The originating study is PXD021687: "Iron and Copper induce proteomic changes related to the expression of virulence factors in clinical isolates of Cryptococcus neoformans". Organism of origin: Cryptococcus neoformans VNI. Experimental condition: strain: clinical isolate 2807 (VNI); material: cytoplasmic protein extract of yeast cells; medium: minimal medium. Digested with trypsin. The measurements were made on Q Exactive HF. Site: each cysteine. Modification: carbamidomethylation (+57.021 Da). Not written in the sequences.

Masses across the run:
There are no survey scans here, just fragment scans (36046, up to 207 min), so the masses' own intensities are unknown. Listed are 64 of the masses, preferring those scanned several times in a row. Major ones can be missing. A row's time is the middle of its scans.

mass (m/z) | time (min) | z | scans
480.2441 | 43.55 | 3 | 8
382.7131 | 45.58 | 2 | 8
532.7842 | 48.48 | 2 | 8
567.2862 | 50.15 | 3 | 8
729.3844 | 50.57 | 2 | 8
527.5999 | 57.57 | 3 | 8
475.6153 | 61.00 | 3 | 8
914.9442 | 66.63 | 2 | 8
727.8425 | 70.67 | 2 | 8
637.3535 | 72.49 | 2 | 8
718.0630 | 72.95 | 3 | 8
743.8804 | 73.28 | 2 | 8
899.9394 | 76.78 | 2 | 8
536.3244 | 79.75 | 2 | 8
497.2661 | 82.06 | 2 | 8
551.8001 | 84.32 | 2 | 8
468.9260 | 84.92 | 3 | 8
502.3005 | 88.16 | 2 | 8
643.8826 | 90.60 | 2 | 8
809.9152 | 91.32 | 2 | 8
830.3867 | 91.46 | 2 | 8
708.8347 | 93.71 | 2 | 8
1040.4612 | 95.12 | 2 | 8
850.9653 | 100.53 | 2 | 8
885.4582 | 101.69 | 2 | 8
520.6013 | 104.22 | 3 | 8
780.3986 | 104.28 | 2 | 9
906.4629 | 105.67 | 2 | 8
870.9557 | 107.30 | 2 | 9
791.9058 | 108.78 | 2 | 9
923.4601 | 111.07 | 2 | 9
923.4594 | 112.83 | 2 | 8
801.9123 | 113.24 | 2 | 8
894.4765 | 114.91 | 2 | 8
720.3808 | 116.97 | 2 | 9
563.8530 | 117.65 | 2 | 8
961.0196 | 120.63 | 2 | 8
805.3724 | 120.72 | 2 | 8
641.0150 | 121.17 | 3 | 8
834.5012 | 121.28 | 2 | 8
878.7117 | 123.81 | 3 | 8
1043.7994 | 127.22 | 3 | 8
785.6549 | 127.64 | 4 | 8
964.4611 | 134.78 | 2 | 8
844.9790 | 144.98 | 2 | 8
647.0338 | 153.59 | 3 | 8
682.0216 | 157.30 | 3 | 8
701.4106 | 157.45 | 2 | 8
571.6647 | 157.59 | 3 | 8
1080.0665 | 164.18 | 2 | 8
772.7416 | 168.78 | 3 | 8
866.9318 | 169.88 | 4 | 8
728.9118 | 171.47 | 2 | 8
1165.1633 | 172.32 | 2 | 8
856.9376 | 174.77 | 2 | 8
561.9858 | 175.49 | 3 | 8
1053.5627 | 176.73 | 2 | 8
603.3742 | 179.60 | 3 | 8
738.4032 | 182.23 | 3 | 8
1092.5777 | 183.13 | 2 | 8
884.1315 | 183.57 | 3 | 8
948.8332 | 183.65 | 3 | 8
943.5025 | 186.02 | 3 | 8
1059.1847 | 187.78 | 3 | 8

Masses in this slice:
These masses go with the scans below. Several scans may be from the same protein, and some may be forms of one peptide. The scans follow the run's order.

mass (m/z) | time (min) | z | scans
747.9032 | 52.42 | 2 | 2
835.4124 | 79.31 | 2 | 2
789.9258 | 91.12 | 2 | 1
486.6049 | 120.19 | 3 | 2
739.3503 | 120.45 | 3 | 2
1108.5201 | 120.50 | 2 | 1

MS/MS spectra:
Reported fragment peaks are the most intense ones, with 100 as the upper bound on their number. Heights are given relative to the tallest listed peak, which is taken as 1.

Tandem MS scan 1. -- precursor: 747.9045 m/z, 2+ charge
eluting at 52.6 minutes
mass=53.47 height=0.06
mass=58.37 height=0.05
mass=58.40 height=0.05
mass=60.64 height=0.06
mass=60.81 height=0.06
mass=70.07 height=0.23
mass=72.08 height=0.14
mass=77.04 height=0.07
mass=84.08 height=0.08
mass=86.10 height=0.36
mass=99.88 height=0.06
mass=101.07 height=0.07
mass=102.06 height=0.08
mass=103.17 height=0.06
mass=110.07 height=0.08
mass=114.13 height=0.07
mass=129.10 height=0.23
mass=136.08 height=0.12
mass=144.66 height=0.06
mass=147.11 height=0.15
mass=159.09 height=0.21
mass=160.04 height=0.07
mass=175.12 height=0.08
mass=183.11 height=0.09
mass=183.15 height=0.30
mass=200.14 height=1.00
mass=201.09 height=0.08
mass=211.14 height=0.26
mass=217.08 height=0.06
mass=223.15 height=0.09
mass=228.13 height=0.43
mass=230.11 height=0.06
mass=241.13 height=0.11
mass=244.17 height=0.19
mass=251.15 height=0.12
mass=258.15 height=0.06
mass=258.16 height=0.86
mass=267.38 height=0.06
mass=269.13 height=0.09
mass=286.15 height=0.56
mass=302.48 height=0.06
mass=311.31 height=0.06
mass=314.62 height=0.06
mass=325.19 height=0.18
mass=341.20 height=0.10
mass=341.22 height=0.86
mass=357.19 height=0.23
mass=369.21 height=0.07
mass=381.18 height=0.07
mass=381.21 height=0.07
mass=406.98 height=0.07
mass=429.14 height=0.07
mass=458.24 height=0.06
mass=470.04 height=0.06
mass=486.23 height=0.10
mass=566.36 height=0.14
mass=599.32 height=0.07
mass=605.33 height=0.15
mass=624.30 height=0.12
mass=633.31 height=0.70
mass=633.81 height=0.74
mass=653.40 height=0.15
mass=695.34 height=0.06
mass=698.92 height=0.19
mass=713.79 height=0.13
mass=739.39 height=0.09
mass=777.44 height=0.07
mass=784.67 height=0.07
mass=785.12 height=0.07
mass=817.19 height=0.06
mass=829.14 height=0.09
Sequences that fit:
1) WVAEIQDSPKPPK [0.99]
Protein: 6-phosphogluconolactonase (CNAG_02133, J9VQJ2)
Marked peaks:
- immonium P, 70.07
- immonium V, 72.08
- immonium K-NH3, 84.08
- immonium L/I, 86.10
- immonium Q, 101.07
- immonium E, 102.06
- y_1-H2O, 129.10
- y_1, 147.11
- immonium W, 159.09
- y_2, 244.17
- a_2, 258.16
- b_2, 286.15
- y_3, 341.22
- b_3, 357.19
- a_4, 458.24
- b_4, 486.23
- y_5, 566.36
- b_5, 599.32
- y_11^2, 605.33
- y_6, 653.40
- precursor-NH3^2, 739.39

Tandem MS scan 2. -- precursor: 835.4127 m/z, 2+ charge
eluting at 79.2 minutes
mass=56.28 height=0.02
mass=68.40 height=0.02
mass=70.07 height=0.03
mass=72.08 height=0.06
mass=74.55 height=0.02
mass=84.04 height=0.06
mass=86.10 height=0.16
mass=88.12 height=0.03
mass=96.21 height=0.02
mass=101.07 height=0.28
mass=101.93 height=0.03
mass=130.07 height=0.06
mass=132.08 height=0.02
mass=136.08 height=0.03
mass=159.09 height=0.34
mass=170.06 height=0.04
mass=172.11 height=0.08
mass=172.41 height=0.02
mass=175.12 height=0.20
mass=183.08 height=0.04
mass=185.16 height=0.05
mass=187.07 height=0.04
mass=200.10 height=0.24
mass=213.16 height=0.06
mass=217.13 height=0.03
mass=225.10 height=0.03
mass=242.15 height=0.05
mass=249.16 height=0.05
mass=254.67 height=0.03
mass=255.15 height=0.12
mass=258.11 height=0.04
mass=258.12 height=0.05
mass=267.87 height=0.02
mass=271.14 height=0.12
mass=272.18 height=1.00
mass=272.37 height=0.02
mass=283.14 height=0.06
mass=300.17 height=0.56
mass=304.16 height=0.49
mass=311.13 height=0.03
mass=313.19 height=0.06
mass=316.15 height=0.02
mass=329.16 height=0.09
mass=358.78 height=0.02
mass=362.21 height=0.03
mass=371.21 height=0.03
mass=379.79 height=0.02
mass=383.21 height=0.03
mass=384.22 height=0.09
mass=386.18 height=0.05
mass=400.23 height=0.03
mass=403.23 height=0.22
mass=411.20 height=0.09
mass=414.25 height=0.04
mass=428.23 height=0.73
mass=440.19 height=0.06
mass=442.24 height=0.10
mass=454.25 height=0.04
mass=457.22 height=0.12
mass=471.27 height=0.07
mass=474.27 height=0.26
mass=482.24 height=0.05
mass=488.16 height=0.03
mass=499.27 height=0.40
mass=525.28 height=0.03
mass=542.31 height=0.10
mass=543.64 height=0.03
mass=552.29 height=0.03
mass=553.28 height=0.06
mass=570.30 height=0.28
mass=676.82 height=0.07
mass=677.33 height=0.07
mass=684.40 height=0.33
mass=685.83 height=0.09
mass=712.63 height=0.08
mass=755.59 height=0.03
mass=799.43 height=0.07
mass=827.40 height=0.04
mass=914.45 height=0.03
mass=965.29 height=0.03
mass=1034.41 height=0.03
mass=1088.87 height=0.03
Sequences that fit:
1) WIQAAGEDDPIAVER [0.99]
Protein: 6-phosphogluconolactonase (CNAG_02133, J9VQJ2)
Marked peaks:
- immonium P, 70.07
- immonium V, 72.08
- immonium E-H2O, 84.04
- immonium L/I, 86.10
- immonium Q, 101.07
- immonium W, 159.09
- int QA-CO, 172.11
- y_1, 175.12
- int GE, 187.07
- int QA, 200.10
- int IQ, 242.15
- int AGE, 258.11
- int QAA, 271.14
- a_2, 272.18
- b_2, 300.17
- y_2, 304.16
- int IQA, 313.19
- int IQAA, 384.22
- a_3, 400.23
- y_3, 403.23
- b_3-NH3, 411.20
- b_3, 428.23
- a_4, 471.27
- y_4, 474.27
- b_4-NH3, 482.24
- b_4, 499.27
- a_5, 542.31
- b_5-H2O, 552.29
- b_5-NH3, 553.28
- b_5, 570.30
- y_13-H2O^2, 676.82
- y_13-H2O^2 13C, 677.33
- y_6, 684.40
- y_13^2, 685.83
- y_7, 799.43
- y_8, 914.45

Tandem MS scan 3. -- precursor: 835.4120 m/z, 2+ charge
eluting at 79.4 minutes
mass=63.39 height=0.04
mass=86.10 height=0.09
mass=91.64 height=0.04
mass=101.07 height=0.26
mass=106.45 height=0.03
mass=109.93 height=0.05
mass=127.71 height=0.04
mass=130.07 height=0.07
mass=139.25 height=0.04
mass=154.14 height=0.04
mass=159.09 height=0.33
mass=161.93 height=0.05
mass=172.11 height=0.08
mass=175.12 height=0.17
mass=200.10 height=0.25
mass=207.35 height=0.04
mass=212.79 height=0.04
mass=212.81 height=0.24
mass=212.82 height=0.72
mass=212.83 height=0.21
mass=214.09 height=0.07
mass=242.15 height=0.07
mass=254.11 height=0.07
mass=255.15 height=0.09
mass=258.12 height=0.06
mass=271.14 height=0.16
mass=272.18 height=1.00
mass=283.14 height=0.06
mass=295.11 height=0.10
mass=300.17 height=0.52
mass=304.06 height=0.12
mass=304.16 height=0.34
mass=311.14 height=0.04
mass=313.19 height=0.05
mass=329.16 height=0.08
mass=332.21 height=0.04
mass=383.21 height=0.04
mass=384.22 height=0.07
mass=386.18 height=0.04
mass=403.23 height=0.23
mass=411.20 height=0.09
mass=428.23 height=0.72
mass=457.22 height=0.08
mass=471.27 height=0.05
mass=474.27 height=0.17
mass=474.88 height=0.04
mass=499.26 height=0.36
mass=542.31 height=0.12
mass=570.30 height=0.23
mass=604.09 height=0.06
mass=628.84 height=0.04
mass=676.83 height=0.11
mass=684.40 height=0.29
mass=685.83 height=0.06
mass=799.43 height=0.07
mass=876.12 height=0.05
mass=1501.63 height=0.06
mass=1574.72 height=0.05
Same precursor as scan 2 and at about the same time. Shared peaks include that scan's b_5, y_1, y_2, y_3, y_4, y_6, y_7 and y_13^2.
Sequences that fit:
1) WIQAAGEDDPIAVER [0.99]
Protein: 6-phosphogluconolactonase (CNAG_02133, J9VQJ2)
Marked peaks:
- immonium L/I, 86.10
- immonium Q, 101.07
- immonium W, 159.09
- int QA-CO, 172.11
- y_1, 175.12
- int QA, 200.10
- int IQ, 242.15
- int QAA, 271.14
- a_2, 272.18
- b_2, 300.17
- y_2, 304.16
- int IQA, 313.19
- int IQAA, 384.22
- y_3, 403.23
- b_3-NH3, 411.20
- b_3, 428.23
- a_4, 471.27
- y_4, 474.27
- b_4, 499.26
- a_5, 542.31
- b_5, 570.30
- y_13-H2O^2, 676.83
- y_6, 684.40
- y_13^2, 685.83
- y_7, 799.43

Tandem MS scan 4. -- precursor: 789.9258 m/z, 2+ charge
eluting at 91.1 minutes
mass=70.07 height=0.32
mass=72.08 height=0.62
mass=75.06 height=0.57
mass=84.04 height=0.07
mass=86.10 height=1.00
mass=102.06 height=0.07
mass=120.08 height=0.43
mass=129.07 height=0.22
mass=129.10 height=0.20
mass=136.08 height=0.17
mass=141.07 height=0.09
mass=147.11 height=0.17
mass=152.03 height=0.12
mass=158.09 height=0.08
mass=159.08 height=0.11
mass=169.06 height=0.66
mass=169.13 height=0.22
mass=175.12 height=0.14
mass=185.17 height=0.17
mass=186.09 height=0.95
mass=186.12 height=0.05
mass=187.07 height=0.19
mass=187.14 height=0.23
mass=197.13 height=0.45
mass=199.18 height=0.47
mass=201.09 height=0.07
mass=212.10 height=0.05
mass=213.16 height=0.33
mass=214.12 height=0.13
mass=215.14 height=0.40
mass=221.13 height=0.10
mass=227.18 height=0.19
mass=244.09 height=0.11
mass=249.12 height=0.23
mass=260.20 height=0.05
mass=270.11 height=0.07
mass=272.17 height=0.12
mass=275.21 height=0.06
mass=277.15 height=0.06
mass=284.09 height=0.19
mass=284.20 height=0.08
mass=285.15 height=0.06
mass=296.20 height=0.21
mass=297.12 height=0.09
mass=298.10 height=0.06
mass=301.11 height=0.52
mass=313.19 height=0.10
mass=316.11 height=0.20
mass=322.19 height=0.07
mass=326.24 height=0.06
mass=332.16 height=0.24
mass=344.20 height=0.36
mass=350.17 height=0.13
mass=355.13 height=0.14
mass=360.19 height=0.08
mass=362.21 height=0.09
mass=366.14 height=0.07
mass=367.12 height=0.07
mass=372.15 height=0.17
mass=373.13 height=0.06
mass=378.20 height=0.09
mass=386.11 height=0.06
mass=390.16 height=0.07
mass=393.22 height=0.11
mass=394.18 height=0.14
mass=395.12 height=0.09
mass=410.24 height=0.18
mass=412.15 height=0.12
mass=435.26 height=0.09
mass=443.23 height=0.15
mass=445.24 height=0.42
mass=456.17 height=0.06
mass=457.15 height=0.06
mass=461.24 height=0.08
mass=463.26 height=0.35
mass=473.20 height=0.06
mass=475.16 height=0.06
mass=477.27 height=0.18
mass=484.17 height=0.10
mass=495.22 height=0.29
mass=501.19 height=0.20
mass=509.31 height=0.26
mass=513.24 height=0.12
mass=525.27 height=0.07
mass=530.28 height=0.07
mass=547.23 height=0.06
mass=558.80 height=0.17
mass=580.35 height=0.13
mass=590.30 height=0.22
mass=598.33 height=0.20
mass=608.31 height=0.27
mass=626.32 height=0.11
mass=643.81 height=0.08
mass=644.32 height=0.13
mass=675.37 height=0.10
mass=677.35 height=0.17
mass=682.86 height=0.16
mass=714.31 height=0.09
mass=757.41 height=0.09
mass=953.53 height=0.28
Sequences that fit:
1) ITFTYPVLNHAFR [0.99]
Protein: 6-phosphogluconolactonase (CNAG_02133, J9VQJ2)
Marked peaks:
- immonium P, 70.07
- immonium V, 72.08
- immonium L/I, 86.10
- immonium F, 120.08
- immonium Y, 136.08
- y_1-NH3, 158.09
- y_1, 175.12
- a_2, 187.14
- b_2-H2O, 197.13
- b_2, 215.14
- y_2, 322.19
- int TFT-H2O, 332.16
- b_3-H2O, 344.20
- int TFT, 350.17
- int YPV, 360.19
- b_3, 362.21
- y_3, 393.22
- a_4, 435.26
- b_4-H2O, 445.24
- int TYPV, 461.24
- b_4, 463.26
- y_8^2, 477.27
- int TFTY, 513.24
- y_4, 530.28
- y_9^2, 558.80
- a_5, 598.33
- b_5-H2O, 608.31
- b_5, 626.32
- y_5, 644.32
- y_11^2, 682.86
- y_6, 757.41
- y_8, 953.53

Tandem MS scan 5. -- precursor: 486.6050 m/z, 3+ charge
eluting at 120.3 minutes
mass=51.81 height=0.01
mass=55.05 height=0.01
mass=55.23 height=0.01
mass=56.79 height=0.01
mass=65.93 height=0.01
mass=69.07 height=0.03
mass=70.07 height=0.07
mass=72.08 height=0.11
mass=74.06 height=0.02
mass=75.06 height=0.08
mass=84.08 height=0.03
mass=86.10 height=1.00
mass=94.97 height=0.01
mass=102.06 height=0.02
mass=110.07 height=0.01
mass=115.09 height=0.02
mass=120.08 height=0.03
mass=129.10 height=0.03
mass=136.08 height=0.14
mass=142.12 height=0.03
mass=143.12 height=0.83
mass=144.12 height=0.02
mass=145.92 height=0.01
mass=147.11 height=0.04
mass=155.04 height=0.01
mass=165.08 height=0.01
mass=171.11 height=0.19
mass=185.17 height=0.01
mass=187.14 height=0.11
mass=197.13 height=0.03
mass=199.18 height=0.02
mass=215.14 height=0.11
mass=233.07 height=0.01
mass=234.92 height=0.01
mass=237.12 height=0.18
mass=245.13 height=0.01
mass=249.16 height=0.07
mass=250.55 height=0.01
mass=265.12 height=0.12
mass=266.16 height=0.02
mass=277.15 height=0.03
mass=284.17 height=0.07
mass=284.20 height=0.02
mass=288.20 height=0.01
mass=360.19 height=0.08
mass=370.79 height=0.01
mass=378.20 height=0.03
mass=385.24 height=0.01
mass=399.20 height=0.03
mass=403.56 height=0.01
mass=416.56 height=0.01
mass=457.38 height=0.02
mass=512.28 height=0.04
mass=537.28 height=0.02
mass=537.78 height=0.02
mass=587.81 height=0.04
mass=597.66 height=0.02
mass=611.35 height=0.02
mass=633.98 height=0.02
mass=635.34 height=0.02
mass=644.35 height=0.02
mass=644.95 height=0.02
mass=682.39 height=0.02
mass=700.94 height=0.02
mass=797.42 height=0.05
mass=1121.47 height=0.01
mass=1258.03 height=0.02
Sequences that fit: unassigned

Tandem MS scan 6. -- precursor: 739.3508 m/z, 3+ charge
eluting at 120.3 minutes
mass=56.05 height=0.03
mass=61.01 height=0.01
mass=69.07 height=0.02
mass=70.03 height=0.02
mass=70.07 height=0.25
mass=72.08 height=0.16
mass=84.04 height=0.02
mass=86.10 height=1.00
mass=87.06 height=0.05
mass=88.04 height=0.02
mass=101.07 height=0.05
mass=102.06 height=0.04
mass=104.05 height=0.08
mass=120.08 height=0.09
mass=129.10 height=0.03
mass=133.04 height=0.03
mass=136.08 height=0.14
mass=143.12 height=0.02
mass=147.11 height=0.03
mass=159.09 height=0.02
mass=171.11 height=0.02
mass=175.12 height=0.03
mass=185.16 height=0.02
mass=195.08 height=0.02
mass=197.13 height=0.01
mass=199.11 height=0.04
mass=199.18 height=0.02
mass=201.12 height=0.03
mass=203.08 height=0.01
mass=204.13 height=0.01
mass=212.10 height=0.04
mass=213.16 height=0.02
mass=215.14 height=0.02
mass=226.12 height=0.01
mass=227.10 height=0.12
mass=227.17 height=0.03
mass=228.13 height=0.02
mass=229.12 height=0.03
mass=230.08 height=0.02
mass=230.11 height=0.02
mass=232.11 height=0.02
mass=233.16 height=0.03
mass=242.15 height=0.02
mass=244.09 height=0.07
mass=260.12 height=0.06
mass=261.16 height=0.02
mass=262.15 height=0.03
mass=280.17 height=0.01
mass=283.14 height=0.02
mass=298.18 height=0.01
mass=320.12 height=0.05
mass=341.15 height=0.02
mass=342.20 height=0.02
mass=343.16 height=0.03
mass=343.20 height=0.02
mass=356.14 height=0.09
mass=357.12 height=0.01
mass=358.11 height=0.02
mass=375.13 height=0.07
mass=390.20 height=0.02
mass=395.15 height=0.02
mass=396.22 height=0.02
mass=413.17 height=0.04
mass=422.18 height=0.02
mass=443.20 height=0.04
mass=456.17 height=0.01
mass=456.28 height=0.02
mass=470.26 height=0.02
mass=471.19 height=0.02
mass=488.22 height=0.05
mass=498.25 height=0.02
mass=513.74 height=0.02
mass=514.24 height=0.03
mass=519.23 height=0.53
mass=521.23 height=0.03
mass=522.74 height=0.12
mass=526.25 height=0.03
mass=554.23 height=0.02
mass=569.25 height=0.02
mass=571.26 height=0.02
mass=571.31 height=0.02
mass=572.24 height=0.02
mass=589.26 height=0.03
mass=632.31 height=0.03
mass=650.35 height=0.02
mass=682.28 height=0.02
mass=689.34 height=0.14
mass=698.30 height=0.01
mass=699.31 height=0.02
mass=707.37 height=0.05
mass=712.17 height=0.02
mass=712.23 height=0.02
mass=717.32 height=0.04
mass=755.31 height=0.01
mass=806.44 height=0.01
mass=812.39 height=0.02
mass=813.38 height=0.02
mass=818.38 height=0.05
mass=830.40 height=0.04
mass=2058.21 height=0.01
Sequences that fit:
1) QDMLTQILDNPEEGLPCSR [0.99]
Protein: 6-phosphogluconolactonase (CNAG_02133, J9VQJ2)
Marked peaks:
- immonium P, 70.07
- immonium E-H2O, 84.04
- immonium L/I, 86.10
- immonium N, 87.06
- immonium D, 88.04
- a_1, 101.07
- immonium E, 102.06
- immonium M, 104.05
- immonium C(cam), 133.04
- int GL-CO, 143.12
- int GL, 171.11
- y_1, 175.12
- int LT-H2O, 197.13
- int PE-CO, 199.11
- int IL-CO, 199.18
- int LD-CO, 201.12
- int NP, 212.10
- int LT, 215.14
- int PE, 227.10
- int IL, 227.17
- int LD, 229.12
- int DN, 230.08
- int TQ, 230.11
- int QI, 242.15
- b_2, 244.09
- y_4^2, 260.12
- y_2, 262.15
- int NPE, 341.15
- int ILD, 342.20
- int LDN, 343.16
- int LTQ, 343.20
- int PEE, 356.14
- b_3-H2O, 357.12
- b_3-NH3, 358.11
- b_3, 375.13
- int PEEG, 413.17
- y_3, 422.18
- int DNPE, 456.17
- int LTQI, 456.28
- int QILD, 470.26
- b_4-NH3, 471.19
- b_4, 488.22
- y_9-H2O^2, 513.74
- y_4, 519.23
- y_9^2, 522.74
- int PEEGL, 526.25
- b_5-H2O, 571.26
- b_5-NH3, 572.24
- b_5, 589.26
- y_5, 632.31
- y_6, 689.34
- b_6-H2O, 699.31
- b_6, 717.32
- b_7-H2O, 812.39
- b_7-NH3, 813.38
- y_7, 818.38
- b_7, 830.40

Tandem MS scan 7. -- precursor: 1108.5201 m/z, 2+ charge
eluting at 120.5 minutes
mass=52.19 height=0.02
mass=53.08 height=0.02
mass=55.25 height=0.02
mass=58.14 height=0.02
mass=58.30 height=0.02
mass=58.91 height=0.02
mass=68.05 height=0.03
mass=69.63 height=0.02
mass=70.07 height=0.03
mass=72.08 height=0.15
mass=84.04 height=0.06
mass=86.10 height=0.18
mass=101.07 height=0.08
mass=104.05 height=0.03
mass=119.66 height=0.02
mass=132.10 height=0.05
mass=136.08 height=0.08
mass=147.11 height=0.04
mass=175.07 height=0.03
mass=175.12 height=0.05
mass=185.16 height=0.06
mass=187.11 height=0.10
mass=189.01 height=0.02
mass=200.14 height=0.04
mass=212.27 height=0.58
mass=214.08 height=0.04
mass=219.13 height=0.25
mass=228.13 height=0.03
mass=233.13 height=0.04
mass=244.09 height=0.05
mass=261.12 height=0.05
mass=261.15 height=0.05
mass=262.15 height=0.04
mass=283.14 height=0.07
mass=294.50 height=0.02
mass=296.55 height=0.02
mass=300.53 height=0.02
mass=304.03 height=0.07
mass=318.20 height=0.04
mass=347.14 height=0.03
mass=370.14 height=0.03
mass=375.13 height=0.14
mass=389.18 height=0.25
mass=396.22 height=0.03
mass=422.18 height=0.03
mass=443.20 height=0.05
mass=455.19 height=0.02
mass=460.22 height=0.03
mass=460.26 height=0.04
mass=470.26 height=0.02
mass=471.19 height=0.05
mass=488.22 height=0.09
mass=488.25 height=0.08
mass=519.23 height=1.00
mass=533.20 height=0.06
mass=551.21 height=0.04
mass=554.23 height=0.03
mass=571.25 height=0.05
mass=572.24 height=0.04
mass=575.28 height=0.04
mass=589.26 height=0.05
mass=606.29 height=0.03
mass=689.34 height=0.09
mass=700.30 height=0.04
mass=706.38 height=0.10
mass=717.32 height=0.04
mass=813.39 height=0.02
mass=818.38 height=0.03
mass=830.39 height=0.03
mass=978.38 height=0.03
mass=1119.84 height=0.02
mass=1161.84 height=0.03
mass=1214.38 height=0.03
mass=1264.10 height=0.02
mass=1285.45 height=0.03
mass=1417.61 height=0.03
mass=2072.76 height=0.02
The same neutral mass as scan 6, at another charge and at about the same time. Recurring here: that scan's b_5, b_6, y_1, y_2, y_3, y_4, y_6 and y_7.
Sequences that fit:
1) QDMLTQILDNPEEGLPCSR [0.99]
Protein: 6-phosphogluconolactonase (CNAG_02133, J9VQJ2)
Marked peaks:
- immonium P, 70.07
- immonium E-H2O, 84.04
- immonium L/I, 86.10
- a_1, 101.07
- immonium M, 104.05
- y_1, 175.12
- b_2, 244.09
- y_2, 262.15
- a_3, 347.14
- b_3, 375.13
- y_3, 422.18
- a_4, 460.22
- int QILD, 470.26
- b_4-NH3, 471.19
- b_4, 488.22
- y_4, 519.23
- b_5-H2O, 571.25
- b_5-NH3, 572.24
- b_5, 589.26
- y_6, 689.34
- b_6-NH3, 700.30
- b_6, 717.32
- y_7, 818.38

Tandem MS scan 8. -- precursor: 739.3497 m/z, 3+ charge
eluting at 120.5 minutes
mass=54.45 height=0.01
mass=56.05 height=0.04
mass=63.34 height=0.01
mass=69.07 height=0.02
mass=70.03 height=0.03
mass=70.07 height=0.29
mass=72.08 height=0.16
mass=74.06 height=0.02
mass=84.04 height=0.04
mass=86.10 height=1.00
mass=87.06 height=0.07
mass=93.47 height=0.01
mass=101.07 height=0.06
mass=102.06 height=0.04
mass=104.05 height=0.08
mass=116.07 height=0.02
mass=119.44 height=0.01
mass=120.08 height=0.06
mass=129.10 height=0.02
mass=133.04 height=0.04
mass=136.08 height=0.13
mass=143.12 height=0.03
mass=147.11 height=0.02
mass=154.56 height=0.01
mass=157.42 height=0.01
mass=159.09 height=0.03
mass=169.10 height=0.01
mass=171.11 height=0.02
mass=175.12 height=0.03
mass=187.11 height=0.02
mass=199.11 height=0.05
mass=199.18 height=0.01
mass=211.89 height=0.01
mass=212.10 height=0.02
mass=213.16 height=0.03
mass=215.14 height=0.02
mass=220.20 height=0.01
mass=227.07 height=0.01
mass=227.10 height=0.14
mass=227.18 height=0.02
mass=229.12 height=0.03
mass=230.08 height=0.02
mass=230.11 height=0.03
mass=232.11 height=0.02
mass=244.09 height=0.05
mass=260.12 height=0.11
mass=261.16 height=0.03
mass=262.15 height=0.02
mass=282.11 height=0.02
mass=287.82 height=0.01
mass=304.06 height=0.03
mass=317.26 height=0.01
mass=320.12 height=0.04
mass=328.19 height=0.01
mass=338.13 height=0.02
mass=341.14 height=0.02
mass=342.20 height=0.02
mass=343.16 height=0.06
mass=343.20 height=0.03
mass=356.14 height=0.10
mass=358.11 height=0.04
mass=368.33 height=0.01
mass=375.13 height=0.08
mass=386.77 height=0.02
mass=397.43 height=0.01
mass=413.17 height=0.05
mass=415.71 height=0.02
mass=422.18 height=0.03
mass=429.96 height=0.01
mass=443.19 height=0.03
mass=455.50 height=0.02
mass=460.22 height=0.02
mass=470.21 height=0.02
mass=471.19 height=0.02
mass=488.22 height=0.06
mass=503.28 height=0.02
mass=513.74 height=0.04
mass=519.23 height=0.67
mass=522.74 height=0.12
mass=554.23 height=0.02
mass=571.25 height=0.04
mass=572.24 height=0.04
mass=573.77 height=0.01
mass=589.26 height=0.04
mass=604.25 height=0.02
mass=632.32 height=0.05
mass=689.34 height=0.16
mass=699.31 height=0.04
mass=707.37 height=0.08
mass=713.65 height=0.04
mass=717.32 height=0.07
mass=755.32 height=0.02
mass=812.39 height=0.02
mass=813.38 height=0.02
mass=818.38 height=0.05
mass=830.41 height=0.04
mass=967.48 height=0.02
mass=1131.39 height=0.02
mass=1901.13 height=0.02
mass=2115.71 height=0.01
The same neutral mass as scan 7, in a different charge state and at about the same time. Recurring here: scan 7's b_5, b_6, y_1, y_2, y_3, y_4, y_6 and y_7.
Sequences that fit:
1) QDMLTQILDNPEEGLPCSR [0.99]
Protein: 6-phosphogluconolactonase (CNAG_02133, J9VQJ2)
Marked peaks:
- immonium P, 70.07
- immonium T, 74.06
- immonium E-H2O, 84.04
- immonium L/I, 86.10
- immonium N, 87.06
- a_1, 101.07
- immonium E, 102.06
- immonium M, 104.05
- immonium C(cam), 133.04
- int GL-CO, 143.12
- int GL, 171.11
- y_1, 175.12
- int PE-CO, 199.11
- int IL-CO, 199.18
- int NP, 212.10
- int LT, 215.14
- b_2-NH3, 227.07
- int PE, 227.10
- int IL, 227.18
- int LD, 229.12
- int DN, 230.08
- int TQ, 230.11
- b_2, 244.09
- y_4^2, 260.12
- y_2, 262.15
- int PEE-H2O, 338.13
- int NPE, 341.14
- int ILD, 342.20
- int LDN, 343.16
- int LTQ, 343.20
- int PEE, 356.14
- b_3-NH3, 358.11
- b_3, 375.13
- int PEEG, 413.17
- y_3, 422.18
- a_4, 460.22
- b_4-H2O, 470.21
- b_4-NH3, 471.19
- b_4, 488.22
- y_9-H2O^2, 513.74
- y_4, 519.23
- y_9^2, 522.74
- b_5-H2O, 571.25
- b_5-NH3, 572.24
- b_5, 589.26
- y_5, 632.32
- y_6, 689.34
- b_6-H2O, 699.31
- b_6, 717.32
- b_7-H2O, 812.39
- b_7-NH3, 813.38
- y_7, 818.38
- b_7, 830.41

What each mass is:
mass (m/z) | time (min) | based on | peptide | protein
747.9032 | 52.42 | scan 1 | WVAEIQDSPKPPK | 6-phosphogluconolactonase (J9VQJ2)
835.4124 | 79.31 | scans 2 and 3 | WIQAAGEDDPIAVER | 6-phosphogluconolactonase (J9VQJ2)
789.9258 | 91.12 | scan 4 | ITFTYPVLNHAFR | 6-phosphogluconolactonase (J9VQJ2)
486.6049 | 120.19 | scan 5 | unassigned | -
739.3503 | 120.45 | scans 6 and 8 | QDMLTQILDNPEEGLPCSR | 6-phosphogluconolactonase (J9VQJ2)
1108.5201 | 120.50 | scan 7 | QDMLTQILDNPEEGLPCSR | 6-phosphogluconolactonase (J9VQJ2)

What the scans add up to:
- Scans 1, 2, 3, 4, 6, 7 and 8: 4 peptides of 6-phosphogluconolactonase (CNAG_02133, J9VQJ2). These scans cover residues 192-204, 207-219, 230-248 and 278-292 of its 309 residues.